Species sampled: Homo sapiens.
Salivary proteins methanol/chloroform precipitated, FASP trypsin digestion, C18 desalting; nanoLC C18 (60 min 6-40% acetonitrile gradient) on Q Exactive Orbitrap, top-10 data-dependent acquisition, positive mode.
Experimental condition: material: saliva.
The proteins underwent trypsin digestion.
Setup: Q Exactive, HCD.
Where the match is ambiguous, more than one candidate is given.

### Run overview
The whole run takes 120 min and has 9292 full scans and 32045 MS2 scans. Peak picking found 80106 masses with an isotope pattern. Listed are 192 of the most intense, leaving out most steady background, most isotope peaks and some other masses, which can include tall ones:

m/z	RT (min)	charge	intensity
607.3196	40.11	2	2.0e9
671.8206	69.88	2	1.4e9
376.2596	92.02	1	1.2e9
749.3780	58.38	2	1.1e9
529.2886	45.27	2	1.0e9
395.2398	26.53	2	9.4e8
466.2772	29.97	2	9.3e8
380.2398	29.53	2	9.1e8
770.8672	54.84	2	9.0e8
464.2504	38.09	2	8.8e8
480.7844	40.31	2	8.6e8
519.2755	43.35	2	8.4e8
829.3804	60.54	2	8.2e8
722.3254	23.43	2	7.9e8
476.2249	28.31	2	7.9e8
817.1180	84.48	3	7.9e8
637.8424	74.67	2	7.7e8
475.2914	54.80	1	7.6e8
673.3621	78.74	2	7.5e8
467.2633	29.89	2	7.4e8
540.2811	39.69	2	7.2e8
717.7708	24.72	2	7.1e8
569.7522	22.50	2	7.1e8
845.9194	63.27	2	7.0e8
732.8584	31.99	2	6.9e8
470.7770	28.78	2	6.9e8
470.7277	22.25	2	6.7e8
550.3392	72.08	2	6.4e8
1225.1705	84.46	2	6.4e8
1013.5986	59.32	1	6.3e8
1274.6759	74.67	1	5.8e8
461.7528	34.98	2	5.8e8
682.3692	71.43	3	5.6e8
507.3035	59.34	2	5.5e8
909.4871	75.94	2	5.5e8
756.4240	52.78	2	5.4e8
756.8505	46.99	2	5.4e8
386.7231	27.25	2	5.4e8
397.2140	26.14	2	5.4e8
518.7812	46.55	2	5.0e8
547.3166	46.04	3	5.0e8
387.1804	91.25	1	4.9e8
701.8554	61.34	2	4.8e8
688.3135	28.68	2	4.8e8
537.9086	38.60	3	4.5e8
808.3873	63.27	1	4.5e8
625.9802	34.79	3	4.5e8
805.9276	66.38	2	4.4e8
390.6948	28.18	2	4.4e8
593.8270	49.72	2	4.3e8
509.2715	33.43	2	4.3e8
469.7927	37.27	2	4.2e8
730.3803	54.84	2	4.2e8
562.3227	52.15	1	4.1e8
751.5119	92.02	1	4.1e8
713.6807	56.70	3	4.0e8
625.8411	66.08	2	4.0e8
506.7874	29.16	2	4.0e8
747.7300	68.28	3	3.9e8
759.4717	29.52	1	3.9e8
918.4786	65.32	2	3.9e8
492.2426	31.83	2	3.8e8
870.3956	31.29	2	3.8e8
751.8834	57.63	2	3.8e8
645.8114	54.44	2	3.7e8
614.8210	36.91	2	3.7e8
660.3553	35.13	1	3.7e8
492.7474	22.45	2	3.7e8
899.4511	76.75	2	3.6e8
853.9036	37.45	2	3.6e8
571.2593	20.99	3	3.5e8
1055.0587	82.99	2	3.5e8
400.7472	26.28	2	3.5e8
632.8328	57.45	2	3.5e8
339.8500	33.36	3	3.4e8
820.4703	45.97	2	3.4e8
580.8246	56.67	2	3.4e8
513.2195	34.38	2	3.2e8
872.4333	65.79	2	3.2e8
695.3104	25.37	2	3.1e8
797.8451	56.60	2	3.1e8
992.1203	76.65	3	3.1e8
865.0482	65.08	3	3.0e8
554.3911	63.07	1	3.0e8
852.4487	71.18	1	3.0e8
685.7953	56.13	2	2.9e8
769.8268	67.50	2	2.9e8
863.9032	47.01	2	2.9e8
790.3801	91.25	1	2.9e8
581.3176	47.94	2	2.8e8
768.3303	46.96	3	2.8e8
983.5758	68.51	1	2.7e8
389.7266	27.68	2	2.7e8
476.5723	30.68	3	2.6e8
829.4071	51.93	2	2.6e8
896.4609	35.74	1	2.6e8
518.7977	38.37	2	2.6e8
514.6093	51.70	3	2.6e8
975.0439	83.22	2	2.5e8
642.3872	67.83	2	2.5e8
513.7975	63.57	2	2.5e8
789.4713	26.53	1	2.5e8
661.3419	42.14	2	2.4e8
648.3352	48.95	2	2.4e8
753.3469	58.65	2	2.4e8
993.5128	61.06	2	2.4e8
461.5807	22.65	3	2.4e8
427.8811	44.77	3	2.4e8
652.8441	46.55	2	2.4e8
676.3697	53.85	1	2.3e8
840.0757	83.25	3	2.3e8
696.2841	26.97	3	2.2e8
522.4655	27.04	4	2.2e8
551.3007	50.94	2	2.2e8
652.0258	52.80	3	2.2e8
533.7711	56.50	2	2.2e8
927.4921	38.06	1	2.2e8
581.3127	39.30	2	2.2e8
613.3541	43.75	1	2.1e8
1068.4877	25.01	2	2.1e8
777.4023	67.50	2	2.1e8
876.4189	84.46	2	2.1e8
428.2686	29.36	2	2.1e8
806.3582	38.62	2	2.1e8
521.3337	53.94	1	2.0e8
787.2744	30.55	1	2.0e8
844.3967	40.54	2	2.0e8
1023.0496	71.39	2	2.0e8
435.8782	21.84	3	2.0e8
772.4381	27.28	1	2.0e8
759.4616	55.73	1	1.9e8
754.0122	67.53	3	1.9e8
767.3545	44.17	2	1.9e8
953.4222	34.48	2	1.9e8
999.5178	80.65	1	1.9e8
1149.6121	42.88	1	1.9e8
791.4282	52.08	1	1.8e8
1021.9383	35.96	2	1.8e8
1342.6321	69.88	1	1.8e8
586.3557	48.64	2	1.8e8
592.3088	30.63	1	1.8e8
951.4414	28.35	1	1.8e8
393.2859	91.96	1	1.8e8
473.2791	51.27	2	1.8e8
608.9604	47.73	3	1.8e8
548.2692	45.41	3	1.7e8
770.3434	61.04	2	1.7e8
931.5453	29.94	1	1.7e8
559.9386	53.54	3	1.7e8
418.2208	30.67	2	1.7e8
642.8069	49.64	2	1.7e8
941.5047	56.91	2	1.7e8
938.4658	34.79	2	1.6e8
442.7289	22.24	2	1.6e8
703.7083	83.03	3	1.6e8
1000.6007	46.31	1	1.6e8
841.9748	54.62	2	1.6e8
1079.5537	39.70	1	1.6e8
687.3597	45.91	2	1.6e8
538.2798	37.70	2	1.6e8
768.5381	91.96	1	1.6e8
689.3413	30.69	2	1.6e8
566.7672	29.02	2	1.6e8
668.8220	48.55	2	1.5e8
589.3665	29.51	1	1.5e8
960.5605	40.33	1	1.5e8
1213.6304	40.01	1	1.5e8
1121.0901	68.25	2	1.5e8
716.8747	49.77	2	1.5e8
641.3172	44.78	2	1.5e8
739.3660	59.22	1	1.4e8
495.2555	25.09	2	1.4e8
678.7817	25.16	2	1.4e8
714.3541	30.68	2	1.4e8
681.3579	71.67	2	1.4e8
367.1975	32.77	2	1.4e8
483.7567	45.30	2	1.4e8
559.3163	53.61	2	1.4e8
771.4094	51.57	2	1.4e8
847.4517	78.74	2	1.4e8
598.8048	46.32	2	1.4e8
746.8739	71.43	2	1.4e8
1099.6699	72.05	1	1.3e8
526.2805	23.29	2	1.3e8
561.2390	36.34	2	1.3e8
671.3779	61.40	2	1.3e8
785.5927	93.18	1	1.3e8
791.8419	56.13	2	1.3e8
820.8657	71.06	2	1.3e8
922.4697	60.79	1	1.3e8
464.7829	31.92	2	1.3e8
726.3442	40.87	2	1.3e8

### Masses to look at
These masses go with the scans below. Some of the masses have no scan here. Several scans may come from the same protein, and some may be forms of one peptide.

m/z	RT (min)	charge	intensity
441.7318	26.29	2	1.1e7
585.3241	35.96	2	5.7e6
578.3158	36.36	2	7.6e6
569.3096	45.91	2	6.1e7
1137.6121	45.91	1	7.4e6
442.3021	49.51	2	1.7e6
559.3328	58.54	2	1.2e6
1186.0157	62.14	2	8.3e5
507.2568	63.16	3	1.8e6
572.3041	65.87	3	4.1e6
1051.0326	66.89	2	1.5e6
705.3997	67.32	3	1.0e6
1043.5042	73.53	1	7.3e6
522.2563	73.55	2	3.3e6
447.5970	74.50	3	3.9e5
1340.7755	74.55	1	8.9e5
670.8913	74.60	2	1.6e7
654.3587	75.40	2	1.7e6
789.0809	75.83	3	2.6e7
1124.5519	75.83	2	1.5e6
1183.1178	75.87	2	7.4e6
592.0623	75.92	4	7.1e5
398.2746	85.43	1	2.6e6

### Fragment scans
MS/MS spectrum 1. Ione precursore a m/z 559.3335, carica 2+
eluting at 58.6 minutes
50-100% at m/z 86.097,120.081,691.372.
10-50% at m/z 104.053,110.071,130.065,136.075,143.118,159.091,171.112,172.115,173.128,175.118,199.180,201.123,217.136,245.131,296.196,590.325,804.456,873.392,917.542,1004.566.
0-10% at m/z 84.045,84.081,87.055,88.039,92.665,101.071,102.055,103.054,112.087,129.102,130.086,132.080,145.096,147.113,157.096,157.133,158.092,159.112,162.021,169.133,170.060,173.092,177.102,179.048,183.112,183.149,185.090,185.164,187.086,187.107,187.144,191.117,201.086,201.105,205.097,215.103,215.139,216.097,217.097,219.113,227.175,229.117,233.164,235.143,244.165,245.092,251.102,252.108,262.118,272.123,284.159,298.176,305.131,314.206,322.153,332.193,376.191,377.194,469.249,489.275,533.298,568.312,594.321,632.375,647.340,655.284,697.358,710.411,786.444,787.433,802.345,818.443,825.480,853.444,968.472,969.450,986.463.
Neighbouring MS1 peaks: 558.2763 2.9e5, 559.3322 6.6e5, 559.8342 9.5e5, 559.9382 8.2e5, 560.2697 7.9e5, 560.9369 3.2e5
Explained peaks: 86.097 (imm L/I); 87.055 (imm N); 112.087 (imm R-NH3); 158.092 (y1-NH3); 173.128 (a2); 175.118 (y1); 183.112 (b2-H2O); 201.123 (b2); 296.196 (b3-H2O); 314.206 (b3); 376.191 (y3); 489.275 (y4); 590.325 (y5); 691.372 (y6); 786.444 (y7-H2O); 787.433 (y7-NH3); 804.456 (y7); 917.542 (y8); 1004.566 (y9)
Possible identities:
1) LSLLTTLSNR - near certain, 99%
Protein: Vitamin D-binding protein (GC, P02774)

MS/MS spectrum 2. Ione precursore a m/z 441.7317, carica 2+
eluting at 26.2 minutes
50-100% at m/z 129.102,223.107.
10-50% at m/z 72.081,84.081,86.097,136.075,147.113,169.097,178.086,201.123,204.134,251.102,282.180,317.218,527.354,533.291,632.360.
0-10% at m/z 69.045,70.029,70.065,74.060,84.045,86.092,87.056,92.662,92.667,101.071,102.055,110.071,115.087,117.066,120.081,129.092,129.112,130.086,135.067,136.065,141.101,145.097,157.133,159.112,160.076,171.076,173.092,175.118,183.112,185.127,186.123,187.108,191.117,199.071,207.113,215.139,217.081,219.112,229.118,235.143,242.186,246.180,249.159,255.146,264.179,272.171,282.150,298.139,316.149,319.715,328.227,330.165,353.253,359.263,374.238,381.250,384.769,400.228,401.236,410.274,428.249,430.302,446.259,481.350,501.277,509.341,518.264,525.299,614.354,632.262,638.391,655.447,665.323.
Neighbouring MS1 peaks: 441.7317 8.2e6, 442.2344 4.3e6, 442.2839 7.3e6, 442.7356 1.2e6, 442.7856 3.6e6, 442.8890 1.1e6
Explained peaks: 72.081 (imm V); 84.045 (imm E-H2O); 84.081 (imm K-NH3); 86.097 (imm L/I); 102.055 (imm E); 129.102 (y1-H2O); 130.086 (y1-NH3); 136.075 (imm Y); 147.113 (y1); 186.123 (y2-H2O); 187.108 (y2-NH3); 199.071 (int(SE-H2O)); 204.134 (y2); 217.081 (int(SE)); 223.107 (a2); 251.102 (b2); 298.139 (int(VSE-H2O)); 316.149 (int(VSE)); 317.218 (y3); 330.165 (int(SEI)); 428.249 (y4-H2O); 446.259 (y4); 533.291 (y5); 614.354 (y6-H2O); 632.360 (y6)
Possible identities:
1) SYVSEIGK - near certain, 99%
Protein: BPI fold-containing family B member 2 (BPIFB2, Q8N4F0)

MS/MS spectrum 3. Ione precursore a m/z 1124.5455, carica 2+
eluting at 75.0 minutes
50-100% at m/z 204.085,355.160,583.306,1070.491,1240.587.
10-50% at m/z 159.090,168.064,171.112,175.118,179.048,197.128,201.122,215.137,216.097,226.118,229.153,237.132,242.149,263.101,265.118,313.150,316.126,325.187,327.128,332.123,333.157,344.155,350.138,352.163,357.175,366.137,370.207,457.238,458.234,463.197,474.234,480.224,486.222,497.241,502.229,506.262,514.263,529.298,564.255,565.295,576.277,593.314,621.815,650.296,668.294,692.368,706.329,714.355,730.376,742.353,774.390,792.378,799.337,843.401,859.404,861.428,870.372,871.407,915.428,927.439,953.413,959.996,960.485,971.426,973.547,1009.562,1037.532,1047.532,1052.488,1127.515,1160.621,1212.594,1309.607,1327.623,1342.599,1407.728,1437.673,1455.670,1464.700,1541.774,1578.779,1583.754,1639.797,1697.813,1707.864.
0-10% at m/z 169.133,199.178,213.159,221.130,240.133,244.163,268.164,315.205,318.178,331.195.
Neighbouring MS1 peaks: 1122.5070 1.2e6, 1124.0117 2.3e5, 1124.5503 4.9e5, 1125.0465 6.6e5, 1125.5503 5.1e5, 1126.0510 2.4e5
Explained peaks: 237.132 (b2); 344.155 (int(SQQ)); 370.207 (int(QQL)); 457.238 (int(LSQQ)); 564.255 (b12 2+); 650.296 (b7-H2O); 668.294 (b7); 792.378 (b16 2+); 799.337 (b8); 870.372 (b9); 953.413 (b10-H2O); 971.426 (b10); 1052.488 (b11-H2O); 1070.491 (b11); 1127.515 (b12); 1212.594 (a13); 1240.587 (b13); 1309.607 (b14-H2O); 1327.623 (b14); 1437.673 (b15-H2O); 1455.670 (b15); 1583.754 (b16)
Possible identities:
1) HVGTEGSMATVGLSQQLFDSAL - near certain, 99%
Protein: BPI fold-containing family B member 2 (BPIFB2, Q8N4F0)

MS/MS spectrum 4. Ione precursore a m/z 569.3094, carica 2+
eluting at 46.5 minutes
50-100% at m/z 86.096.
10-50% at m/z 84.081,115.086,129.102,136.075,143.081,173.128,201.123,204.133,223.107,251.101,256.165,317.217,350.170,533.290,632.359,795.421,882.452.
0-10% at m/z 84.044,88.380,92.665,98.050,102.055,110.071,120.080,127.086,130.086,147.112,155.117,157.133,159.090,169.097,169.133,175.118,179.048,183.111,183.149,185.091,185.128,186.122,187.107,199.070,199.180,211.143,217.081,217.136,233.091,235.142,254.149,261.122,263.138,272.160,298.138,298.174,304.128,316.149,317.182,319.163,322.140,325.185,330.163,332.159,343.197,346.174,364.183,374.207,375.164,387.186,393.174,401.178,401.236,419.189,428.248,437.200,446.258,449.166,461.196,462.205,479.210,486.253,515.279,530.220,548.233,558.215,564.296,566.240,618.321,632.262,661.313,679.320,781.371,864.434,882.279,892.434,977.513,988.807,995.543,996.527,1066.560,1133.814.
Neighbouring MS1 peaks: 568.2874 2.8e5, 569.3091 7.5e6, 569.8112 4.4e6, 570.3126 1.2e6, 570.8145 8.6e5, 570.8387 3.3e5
Against scan 2, the neutral mass is about 255.16 Da heavier. Recurring here: scan 2's y1, y2, y3, y4, y5 and y6.
Explained peaks: 84.044 (imm E-H2O); 84.081 (imm K-NH3); 86.096 (imm L/I); 102.055 (imm E); 115.086 (a2); 129.102 (y1-H2O); 130.086 (y1-NH3); 136.075 (imm Y); 143.081 (b2); 147.112 (y1); 157.133 (int(AL-CO)); 173.128 (int(LS-CO)); 183.111 (int(LS-H2O)); 185.128 (int(AL)); 186.122 (y2-H2O); 187.107 (y2-NH3); 199.070 (int(SE-H2O)); 201.123 (int(LS)); 204.133 (y2); 217.081 (int(SE)); 223.107 (int(SY-CO)); 233.091 (int(SY-H2O)); 235.142 (int(YV-CO)); 251.101 (int(SY)); 254.149 (int(ALS-H2O)); 256.165 (b3); 263.138 (int(YV)); 272.160 (int(ALS)); 298.138 (int(VSE-H2O)); 316.149 (int(VSE)); 317.217 (y3); 325.185 (b4-H2O); 330.163 (int(SEI)); 332.159 (int(SYV-H2O)); 343.197 (b4); 346.174 (int(LSY-H2O)); 350.170 (int(SYV)); 364.183 (int(LSY)); 387.186 (int(SEIG)); 428.248 (y4-H2O); 437.200 (int(SYVS)); 446.258 (y4); 479.210 (int(YVSE)); 515.279 (y5-H2O); 533.290 (y5); 632.359 (y6); 795.421 (y7); 882.452 (y8); 995.543 (y9)
Possible identities:
1) AALSYVSEIGK - near certain, 99%
Protein: BPI fold-containing family B member 2 (BPIFB2, Q8N4F0)

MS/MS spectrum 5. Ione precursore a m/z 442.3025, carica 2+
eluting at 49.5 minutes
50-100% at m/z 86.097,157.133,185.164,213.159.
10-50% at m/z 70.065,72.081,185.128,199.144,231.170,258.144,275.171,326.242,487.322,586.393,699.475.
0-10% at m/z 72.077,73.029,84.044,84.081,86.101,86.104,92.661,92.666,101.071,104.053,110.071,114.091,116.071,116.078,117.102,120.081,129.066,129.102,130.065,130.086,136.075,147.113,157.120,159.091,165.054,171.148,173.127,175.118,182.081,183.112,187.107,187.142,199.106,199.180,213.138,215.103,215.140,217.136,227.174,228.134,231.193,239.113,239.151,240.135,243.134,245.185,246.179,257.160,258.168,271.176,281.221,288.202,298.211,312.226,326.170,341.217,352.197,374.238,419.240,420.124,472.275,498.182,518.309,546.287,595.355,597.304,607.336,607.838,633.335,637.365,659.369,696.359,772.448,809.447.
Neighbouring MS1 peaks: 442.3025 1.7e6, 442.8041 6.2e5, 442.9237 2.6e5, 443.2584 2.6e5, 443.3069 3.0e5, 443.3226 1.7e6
Explained peaks: 72.081 (imm V); 84.044 (imm Q-NH3); 84.081 (imm K-NH3); 86.097 (imm L/I); 101.071 (imm Q); 129.102 (y1-H2O); 130.086 (y1-NH3); 147.113 (y1); 157.133 (a2); 185.128 (b2); 185.164 (int(LV-CO)); 199.180 (int(LL-CO)); 213.159 (int(LV)); 227.174 (int(LL)); 228.134 (int(VQ)); 257.160 (y2-H2O); 258.144 (y2-NH3); 275.171 (y2); 298.211 (b3); 312.226 (int(VLV)); 326.242 (int(LLV)); 341.217 (int(LVQ)); 374.238 (y3); 487.322 (y4); 586.393 (y5); 699.475 (y6)
Possible identities:
1) ALLVLVQK - near certain, 99%
Protein: BPI fold-containing family B member 2 (BPIFB2, Q8N4F0)

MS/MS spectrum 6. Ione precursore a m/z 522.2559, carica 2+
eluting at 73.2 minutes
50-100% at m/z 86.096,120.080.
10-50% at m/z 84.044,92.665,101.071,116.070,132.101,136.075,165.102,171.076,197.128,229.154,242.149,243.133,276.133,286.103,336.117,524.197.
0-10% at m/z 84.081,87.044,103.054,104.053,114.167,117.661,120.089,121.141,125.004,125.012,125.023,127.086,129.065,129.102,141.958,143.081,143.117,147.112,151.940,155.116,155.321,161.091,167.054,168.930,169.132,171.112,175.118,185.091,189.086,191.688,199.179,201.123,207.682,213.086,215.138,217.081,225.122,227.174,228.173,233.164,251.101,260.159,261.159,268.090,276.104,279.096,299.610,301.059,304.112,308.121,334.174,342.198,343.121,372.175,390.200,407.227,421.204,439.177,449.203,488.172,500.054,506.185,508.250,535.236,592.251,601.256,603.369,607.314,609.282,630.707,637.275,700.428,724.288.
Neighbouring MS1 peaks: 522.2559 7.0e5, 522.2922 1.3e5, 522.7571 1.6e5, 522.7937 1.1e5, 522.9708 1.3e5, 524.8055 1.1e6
Explained peaks: 84.044 (imm Q-NH3); 86.096 (imm L/I); 101.071 (imm Q); 120.080 (imm F); 132.101 (y1); 136.075 (imm Y); 143.117 (int(GI-CO)); 161.091 (a2); 171.076 (b2-H2O); 171.112 (int(GI)); 189.086 (b2); 217.081 (int(TD)); 233.164 (int(IF-CO)); 242.149 (y2-H2O); 243.133 (y2-NH3); 251.101 (int(DY-CO)); 260.159 (y2); 261.159 (int(IF)); 276.133 (int(FQ)); 279.096 (int(DY)); 286.103 (b3-H2O); 304.112 (b3); 334.174 (int(YGI)); 336.117 (int(DYG)); 390.200 (y3-NH3); 407.227 (y3); 449.203 (int(DYGI)); 506.185 (b5-H2O); 524.197 (b5); 609.282 (a6); 637.275 (b6)
Possible identities:
1) STDYGIFQI - near certain, 99%
Protein: Lysozyme C (LYZ, P61626)

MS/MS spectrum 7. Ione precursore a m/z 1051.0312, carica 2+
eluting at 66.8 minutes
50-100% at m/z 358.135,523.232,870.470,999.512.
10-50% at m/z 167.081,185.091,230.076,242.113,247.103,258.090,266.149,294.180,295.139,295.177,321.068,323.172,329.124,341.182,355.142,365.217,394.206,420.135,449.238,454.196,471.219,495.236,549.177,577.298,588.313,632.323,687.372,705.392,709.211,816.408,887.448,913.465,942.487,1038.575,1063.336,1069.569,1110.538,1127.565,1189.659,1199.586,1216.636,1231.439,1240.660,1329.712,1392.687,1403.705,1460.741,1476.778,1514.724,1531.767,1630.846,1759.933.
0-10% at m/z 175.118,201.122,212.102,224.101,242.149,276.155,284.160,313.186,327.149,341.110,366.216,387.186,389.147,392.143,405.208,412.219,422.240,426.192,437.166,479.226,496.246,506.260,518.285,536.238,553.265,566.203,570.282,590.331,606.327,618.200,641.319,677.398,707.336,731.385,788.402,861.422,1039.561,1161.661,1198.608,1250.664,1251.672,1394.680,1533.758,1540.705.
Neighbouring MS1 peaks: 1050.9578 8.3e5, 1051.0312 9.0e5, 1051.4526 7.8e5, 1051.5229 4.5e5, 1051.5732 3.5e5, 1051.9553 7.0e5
Explained peaks: 230.076 (b2); 276.155 (y2); 341.110 (b3-NH3); 358.135 (b3); 387.186 (y3-H2O); 454.196 (b4-NH3); 471.219 (b4); 518.285 (y4); 553.265 (b5-NH3); 570.282 (b5); 632.323 (y5); 641.319 (b6); 731.385 (y6); 861.422 (b8); 942.487 (y8); 999.512 (y9); 1110.538 (y10-NH3); 1127.565 (y10); 1240.660 (y11); 1403.705 (y12); 1460.741 (y13); 1514.724 (y14-NH3); 1531.767 (y14); 1630.846 (y15)
Possible identities:
1) NN(deam)QLVAGYLQGPNVNLEEK - very likely, 85%
2) N(deam)NQLVAGYLQGPNVNLEEK - long shot, 15%
Protein: Interleukin-1 receptor antagonist protein (IL1RN, P18510)

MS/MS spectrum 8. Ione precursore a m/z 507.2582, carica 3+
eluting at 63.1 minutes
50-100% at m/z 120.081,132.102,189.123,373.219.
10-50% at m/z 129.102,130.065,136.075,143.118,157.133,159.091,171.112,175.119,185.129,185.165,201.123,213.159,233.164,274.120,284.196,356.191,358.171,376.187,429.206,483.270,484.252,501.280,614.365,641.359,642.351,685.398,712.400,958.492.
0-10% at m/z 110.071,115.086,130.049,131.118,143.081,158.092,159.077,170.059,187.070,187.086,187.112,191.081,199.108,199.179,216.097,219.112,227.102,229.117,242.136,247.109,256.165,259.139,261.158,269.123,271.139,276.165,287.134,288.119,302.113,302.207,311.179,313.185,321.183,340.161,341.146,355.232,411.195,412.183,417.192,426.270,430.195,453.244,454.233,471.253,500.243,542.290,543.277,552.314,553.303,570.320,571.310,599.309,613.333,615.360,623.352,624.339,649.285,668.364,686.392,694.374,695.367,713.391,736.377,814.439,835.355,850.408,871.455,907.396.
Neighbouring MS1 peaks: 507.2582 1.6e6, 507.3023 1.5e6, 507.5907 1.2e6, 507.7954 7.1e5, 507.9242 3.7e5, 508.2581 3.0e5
Explained peaks: 120.081 (imm F); 158.092 (y1-NH3); 159.091 (imm W); 175.119 (y1); 187.112 (y3 2+); 233.164 (a2); 242.136 (y4-H2O 2+); 259.139 (y2-NH3); 261.158 (b2); 276.165 (y2); 313.185 (int(ALQ)); 356.191 (y3-NH3); 358.171 (b3-H2O); 373.219 (y3); 376.187 (b3); 483.270 (y4-H2O); 484.252 (y4-NH3); 501.280 (y4); 614.365 (y5); 668.364 (y6-NH3); 685.398 (y6); 814.439 (y7); 835.355 (b7); 871.455 (y8); 958.492 (y9)
Possible identities:
1) FLDWSGEALQPTR - near certain, 99%
Protein: BPI fold-containing family B member 2 (BPIFB2, Q8N4F0)

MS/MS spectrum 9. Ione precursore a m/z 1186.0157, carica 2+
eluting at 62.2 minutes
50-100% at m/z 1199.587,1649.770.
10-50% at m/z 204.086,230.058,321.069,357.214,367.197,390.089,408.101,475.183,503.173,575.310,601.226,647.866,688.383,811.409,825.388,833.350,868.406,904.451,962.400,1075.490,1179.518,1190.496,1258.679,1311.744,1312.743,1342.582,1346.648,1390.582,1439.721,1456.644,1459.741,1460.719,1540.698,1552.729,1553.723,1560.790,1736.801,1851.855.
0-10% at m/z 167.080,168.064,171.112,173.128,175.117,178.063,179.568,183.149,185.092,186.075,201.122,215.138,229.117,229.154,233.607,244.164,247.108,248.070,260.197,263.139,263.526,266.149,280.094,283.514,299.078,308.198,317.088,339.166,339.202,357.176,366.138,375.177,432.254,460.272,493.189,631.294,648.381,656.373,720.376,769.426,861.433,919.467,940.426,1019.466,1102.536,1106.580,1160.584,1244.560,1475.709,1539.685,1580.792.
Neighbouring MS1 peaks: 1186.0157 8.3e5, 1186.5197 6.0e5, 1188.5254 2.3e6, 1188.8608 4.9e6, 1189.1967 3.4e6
Explained peaks: 260.197 (y2); 308.198 (int(PPL)); 321.069 (b2); 390.089 (b3-H2O); 408.101 (b3); 460.272 (y4); 503.173 (b4-H2O); 575.310 (y5); 631.294 (int(PPLYC(cam))); 688.383 (y6); 825.388 (y14 2+); 904.451 (y8); 1179.518 (y10); 1342.582 (y11); 1552.729 (y13); 1553.723 (y13 isotope); 1649.770 (y14); 1736.801 (y15)
Possible identities:
1) C(cam)C(cam)SINSPPLYC(cam)DSEIDAELK - near certain, 99%
Protein: Vitamin D-binding protein (GC, P02774)

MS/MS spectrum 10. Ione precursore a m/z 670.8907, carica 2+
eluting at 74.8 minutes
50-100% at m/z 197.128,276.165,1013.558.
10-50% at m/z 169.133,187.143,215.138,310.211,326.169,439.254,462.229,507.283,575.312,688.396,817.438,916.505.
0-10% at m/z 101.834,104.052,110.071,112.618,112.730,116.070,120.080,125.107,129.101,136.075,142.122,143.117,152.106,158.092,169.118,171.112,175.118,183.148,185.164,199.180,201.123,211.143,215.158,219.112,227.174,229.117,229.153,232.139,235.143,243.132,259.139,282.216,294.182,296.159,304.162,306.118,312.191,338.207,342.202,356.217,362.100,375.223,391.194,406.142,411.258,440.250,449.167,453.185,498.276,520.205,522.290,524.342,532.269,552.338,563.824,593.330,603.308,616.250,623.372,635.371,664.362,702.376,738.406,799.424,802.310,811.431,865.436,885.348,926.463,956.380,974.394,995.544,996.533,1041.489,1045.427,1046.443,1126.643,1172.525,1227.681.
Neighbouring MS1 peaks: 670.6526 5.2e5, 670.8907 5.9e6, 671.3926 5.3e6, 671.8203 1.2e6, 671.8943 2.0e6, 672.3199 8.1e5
Explained peaks: 158.092 (y1-NH3); 175.118 (y1); 183.148 (int(LP-CO)); 187.143 (a2); 197.128 (b2-H2O); 199.180 (int(LL-CO)); 201.123 (int(VE-CO)); 211.143 (int(LP)); 215.138 (b2); 227.174 (int(LL)); 229.117 (int(VE)); 243.132 (int(EL)); 259.139 (y2-NH3); 276.165 (y2); 294.182 (int(TLP-H2O)); 310.211 (b3-H2O); 312.191 (int(TLP)); 326.169 (int(PVE)); 338.207 (int(ELL-H2O)); 342.202 (int(VEL)); 356.217 (int(ELL)); 391.194 (y3); 411.258 (int(TLPV)); 439.254 (int(LPVE)); 462.229 (y4); 498.276 (y9-H2O 2+); 507.283 (y9 2+); 524.342 (b5); 552.338 (int(PVELL)); 563.824 (y10 2+); 575.312 (y5); 623.372 (int(PVELLA)); 635.371 (b6-H2O); 688.396 (y6); 799.424 (y7-H2O); 817.438 (y7); 916.505 (y8); 995.544 (y9-H2O); 996.533 (y9-NH3); 1013.558 (y9); 1126.643 (y10); 1227.681 (y11)
Possible identities:
1) LTLPVELLADTR - near certain, 99%
Protein: BPI fold-containing family B member 2 (BPIFB2, Q8N4F0)

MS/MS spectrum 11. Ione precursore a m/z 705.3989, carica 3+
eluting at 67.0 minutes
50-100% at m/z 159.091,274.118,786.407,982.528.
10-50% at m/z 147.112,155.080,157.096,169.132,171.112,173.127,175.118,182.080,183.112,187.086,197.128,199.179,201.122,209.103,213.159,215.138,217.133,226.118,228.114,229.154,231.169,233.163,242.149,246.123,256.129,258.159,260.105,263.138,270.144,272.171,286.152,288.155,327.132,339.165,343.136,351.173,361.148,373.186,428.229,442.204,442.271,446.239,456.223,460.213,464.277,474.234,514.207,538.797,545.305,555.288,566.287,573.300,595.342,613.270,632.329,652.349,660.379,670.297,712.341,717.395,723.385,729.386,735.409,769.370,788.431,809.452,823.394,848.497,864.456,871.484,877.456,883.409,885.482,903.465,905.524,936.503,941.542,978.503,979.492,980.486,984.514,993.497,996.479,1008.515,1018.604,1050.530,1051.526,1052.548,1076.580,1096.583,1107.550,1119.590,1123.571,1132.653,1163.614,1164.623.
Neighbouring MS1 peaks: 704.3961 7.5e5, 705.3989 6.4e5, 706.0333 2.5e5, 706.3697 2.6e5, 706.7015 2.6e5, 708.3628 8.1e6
Explained peaks: 175.118 (y1); 351.173 (b3); 632.329 (y5); 717.395 (b7-H2O); 729.386 (y6); 735.409 (b7); 769.370 (y7-NH3); 786.407 (y7); 788.431 (y15-H2O 2+); 848.497 (b8); 885.482 (y8); 905.524 (b9); 982.528 (y9); 1018.604 (b10); 1096.583 (y10); 1132.653 (b11)
Possible identities:
1) NVHLGTLIGLNPVGPESQIR - near certain, 99%
Protein: BPI fold-containing family B member 2 (BPIFB2, Q8N4F0)

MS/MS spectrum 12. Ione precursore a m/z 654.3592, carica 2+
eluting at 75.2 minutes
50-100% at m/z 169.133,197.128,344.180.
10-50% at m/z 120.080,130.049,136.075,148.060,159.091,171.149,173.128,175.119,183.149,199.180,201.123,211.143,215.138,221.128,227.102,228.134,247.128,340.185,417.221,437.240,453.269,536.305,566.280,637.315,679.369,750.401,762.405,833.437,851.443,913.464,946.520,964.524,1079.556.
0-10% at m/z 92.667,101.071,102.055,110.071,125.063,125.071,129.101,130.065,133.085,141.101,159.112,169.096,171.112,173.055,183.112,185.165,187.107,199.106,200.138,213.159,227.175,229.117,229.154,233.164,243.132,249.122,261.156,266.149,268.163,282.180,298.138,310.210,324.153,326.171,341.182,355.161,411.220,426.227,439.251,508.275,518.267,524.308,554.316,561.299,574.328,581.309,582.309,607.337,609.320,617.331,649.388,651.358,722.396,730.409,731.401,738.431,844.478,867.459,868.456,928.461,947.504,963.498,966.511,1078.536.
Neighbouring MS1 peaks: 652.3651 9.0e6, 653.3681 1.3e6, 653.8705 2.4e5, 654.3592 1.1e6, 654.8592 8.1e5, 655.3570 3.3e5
Explained peaks: 102.055 (imm E); 130.049 (y1-H2O); 141.101 (a2); 148.060 (y1); 169.096 (b2); 229.117 (y2-H2O); 247.128 (y2); 298.138 (b3); 310.210 (int(LPV)); 324.153 (int(PEP)); 326.171 (y3-H2O); 340.185 (int(EPL)); 344.180 (y3); 437.240 (int(PEPL)); 439.251 (y4-H2O); 453.269 (int(PLEL)); 508.275 (b5); 554.316 (int(PLELT)); 566.280 (int(PEPLE)); 609.320 (a6); 637.315 (b6); 750.401 (b7); 833.437 (b8-H2O); 851.443 (b8); 946.520 (b9-H2O); 964.524 (b9)
Possible identities:
1) APEPLELTLPVE - near certain, 99%
Protein: BPI fold-containing family B member 2 (BPIFB2, Q8N4F0)

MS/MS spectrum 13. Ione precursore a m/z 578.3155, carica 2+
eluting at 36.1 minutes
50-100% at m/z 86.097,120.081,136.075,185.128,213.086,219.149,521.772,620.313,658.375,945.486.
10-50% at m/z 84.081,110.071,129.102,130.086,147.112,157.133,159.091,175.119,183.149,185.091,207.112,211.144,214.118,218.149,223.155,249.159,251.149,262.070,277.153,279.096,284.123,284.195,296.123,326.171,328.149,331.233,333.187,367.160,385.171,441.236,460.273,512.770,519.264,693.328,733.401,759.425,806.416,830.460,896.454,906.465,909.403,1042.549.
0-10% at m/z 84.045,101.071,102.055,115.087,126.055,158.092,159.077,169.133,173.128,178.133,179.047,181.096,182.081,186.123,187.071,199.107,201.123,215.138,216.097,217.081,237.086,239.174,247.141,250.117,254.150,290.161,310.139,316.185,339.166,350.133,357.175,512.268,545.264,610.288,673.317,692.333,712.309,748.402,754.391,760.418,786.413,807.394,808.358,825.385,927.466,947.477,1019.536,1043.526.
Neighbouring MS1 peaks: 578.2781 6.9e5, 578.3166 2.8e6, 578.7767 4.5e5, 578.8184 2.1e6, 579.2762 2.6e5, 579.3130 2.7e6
Explained peaks: 84.045 (imm E-H2O); 84.081 (imm K-NH3); 86.097 (imm L/I); 102.055 (imm E); 129.102 (y1-H2O); 130.086 (y1-NH3); 147.112 (y1); 183.149 (a2); 201.123 (y2-NH3); 211.144 (b2); 218.149 (y2); 284.123 (int(PDA)); 310.139 (int(PTE-H2O)); 326.171 (b3); 328.149 (int(PTE)); 331.233 (y3); 385.171 (int(PDAT)); 441.236 (int(PTEL)); 460.273 (y4); 512.268 (int(PTELA)); 512.770 (y10-H2O 2+); 521.772 (y10 2+); 658.375 (y6); 759.425 (y7); 830.460 (y8); 945.486 (y9); 1042.549 (y10)
Possible identities:
1) LPDATPTELAK - near certain, 99%
Protein: Vitamin D-binding protein (GC, P02774)

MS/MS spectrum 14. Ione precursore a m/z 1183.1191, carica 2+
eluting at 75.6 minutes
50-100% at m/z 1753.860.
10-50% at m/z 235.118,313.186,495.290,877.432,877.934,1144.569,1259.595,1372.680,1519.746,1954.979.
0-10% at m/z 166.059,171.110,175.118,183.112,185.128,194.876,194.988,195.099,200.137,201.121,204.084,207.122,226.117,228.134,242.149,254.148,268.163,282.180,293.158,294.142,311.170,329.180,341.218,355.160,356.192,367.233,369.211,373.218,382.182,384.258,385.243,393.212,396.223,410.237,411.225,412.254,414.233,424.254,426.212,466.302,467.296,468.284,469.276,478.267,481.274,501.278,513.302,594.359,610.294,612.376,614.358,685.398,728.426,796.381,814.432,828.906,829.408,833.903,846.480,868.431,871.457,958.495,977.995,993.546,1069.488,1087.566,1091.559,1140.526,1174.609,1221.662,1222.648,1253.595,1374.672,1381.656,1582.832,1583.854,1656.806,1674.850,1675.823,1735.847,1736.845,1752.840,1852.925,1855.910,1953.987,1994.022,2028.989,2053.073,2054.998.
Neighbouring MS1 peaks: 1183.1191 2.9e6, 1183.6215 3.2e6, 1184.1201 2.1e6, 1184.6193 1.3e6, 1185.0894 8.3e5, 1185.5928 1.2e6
Relative to scan 8, the neutral mass is about 845.47 Da heavier. Recurring here: scan 8's y1, y3, y4, y5, y6, y7, y8 and y9. Shifted by that mass: that scan's b3 to 1221.662 (b11 here).
Explained peaks: 175.118 (y1); 183.112 (int(VT-H2O)); 185.128 (b2); 200.137 (int(QV-CO)); 201.121 (int(VT)); 207.122 (int(PH-CO)); 226.117 (int(QP)); 228.134 (int(QV)); 235.118 (int(PH)); 242.149 (int(LQ)); 311.170 (int(QVT-H2O)); 313.186 (b3); 329.180 (int(QVT)); 341.218 (int(LQV)); 356.192 (y3-NH3); 373.218 (y3); 384.258 (a4); 410.237 (int(ALQP)); 412.254 (b4); 495.290 (b5-H2O); 501.278 (y4); 513.302 (b5); 594.359 (b6-H2O); 610.294 (int(PHFLD)); 614.358 (y5); 685.398 (y6); 814.432 (y7); 828.906 (y14 2+); 829.408 (y14 2+ isotope); 846.480 (b8); 868.431 (y15-H2O 2+); 871.457 (y8); 877.432 (y15 2+); 877.934 (y15 2+ isotope); 958.495 (y9); 993.546 (b9); 1144.569 (y10); 1174.609 (parent-NH3 2+); 1221.662 (b11); 1259.595 (y11); 1372.680 (y12); 1519.746 (y13); 1656.806 (y14); 1735.847 (y15-H2O); 1736.845 (y15-NH3); 1753.860 (y15); 1852.925 (y16); 1953.987 (y17); 1954.979 (y17 isotope)
Possible identities:
1) ALQVTVPHFLDWSGEALQPTR - near certain, 99%
Protein: BPI fold-containing family B member 2 (BPIFB2, Q8N4F0)

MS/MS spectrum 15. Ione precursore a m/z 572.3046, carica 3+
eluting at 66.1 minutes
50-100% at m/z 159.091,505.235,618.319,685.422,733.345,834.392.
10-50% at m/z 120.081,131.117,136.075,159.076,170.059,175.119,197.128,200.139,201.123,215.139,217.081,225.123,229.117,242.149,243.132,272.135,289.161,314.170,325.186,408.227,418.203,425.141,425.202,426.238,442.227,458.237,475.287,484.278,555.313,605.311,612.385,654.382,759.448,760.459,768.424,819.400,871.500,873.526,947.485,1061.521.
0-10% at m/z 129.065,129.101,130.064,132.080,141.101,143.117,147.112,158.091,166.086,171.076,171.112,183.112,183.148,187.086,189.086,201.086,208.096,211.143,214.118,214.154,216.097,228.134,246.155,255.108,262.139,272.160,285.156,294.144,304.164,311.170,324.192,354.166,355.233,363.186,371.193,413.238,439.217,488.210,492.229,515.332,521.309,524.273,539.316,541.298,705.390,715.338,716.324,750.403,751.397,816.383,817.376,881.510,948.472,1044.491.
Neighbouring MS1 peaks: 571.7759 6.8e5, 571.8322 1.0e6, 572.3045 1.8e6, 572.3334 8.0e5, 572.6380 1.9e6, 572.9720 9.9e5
Explained peaks: 143.117 (int(AV-CO)); 158.091 (y1-NH3); 171.112 (int(AV)); 175.119 (y1); 183.112 (int(LS-H2O)); 189.086 (int(TD-CO)); 197.128 (int(IT-H2O)); 200.139 (int(NI-CO)); 201.086 (int(EA)); 201.123 (int(LS)); 214.118 (int(VN)); 214.154 (a2); 215.139 (int(IT)); 217.081 (int(TD)); 225.123 (b2-NH3); 228.134 (int(NI)); 229.117 (int(DL)); 242.149 (b2); 243.132 (int(LE)); 272.135 (y2-NH3); 285.156 (int(AVN)); 289.161 (y2); 314.170 (int(LEA)); 355.233 (b3); 371.193 (int(QLE)); 413.238 (int(LEAV)); 418.203 (y3); 442.227 (int(QLEA)); 484.278 (b4); 488.210 (y4-NH3); 505.235 (y4); 555.313 (b5); 618.319 (y5); 654.382 (b6); 715.338 (y6-H2O); 716.324 (y6-NH3); 733.345 (y6); 751.397 (b7-NH3); 768.424 (b7); 816.383 (y7-H2O); 834.392 (y7); 881.510 (b8); 947.485 (y8); 1044.491 (y9-NH3); 1061.521 (y9)
Possible identities:
1) LQLEAVNITDLSENR - near certain, 99%
Protein: Interleukin-1 receptor antagonist protein (IL1RN, P18510)

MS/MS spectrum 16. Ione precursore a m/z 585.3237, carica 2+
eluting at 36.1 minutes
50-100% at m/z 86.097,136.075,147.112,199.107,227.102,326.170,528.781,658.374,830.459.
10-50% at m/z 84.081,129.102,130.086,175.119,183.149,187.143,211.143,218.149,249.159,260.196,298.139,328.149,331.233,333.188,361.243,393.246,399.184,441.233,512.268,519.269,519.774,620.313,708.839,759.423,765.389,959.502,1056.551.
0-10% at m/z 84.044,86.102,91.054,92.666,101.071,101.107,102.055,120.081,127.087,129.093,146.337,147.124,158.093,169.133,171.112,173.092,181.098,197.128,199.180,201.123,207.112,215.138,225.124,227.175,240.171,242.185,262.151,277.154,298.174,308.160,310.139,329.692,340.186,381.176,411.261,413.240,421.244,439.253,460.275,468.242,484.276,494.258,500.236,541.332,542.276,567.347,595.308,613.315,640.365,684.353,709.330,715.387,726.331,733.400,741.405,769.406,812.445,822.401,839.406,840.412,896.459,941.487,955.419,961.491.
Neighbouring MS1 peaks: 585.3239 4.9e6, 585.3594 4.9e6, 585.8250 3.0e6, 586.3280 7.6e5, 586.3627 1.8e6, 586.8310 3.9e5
Explained peaks: no assignments
Possible identities: none found

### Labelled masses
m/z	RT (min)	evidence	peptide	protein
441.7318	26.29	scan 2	SYVSEIGK	BPIFB2
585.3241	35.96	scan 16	unknown	-
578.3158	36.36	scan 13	LPDATPTELAK	GC
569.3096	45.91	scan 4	AALSYVSEIGK	BPIFB2
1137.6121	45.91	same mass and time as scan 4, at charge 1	AALSYVSEIGK	BPIFB2
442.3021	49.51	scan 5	ALLVLVQK	BPIFB2
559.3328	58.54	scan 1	LSLLTTLSNR	GC
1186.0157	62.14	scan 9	C(cam)C(cam)SINSPPLYC(cam)DSEIDAELK	GC
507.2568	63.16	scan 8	FLDWSGEALQPTR	BPIFB2
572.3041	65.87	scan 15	LQLEAVNITDLSENR	IL1RN
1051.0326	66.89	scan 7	NN(deam)QLVAGYLQGPNVNLEEK (site uncertain)	IL1RN
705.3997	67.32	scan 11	NVHLGTLIGLNPVGPESQIR	BPIFB2
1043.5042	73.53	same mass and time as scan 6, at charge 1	STDYGIFQI	LYZ
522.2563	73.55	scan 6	STDYGIFQI	LYZ
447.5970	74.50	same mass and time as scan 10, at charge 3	LTLPVELLADTR	BPIFB2
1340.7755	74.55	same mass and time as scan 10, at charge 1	LTLPVELLADTR	BPIFB2
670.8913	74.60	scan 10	LTLPVELLADTR	BPIFB2
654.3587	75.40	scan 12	APEPLELTLPVE	BPIFB2
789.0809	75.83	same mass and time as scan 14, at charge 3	ALQVTVPHFLDWSGEALQPTR	BPIFB2
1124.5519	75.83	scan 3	HVGTEGSMATVGLSQQLFDSAL	BPIFB2
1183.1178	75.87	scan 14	ALQVTVPHFLDWSGEALQPTR	BPIFB2
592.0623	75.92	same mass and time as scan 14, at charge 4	ALQVTVPHFLDWSGEALQPTR	BPIFB2
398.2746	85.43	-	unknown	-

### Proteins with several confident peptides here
- Scans 1, 9 and 13: 3 peptides of Vitamin D-binding protein (GC, P02774). These scans cover residues 209-218, 430-440 and 452-471 of its 474 residues.
- Scans 2, 3, 4, 5, 8, 10, 11, 12 and 14: 9 peptides of BPI fold-containing family B member 2 (BPIFB2, Q8N4F0). These scans cover residues 32-42, 48-68, 104-121, 156-163, 185-204 and 247-268 of its 458 residues.
- Scans 7 and 15: 2 peptides of Interleukin-1 receptor antagonist protein (IL1RN, P18510). These scans cover residues 52-70 and 103-117 of its 177 residues.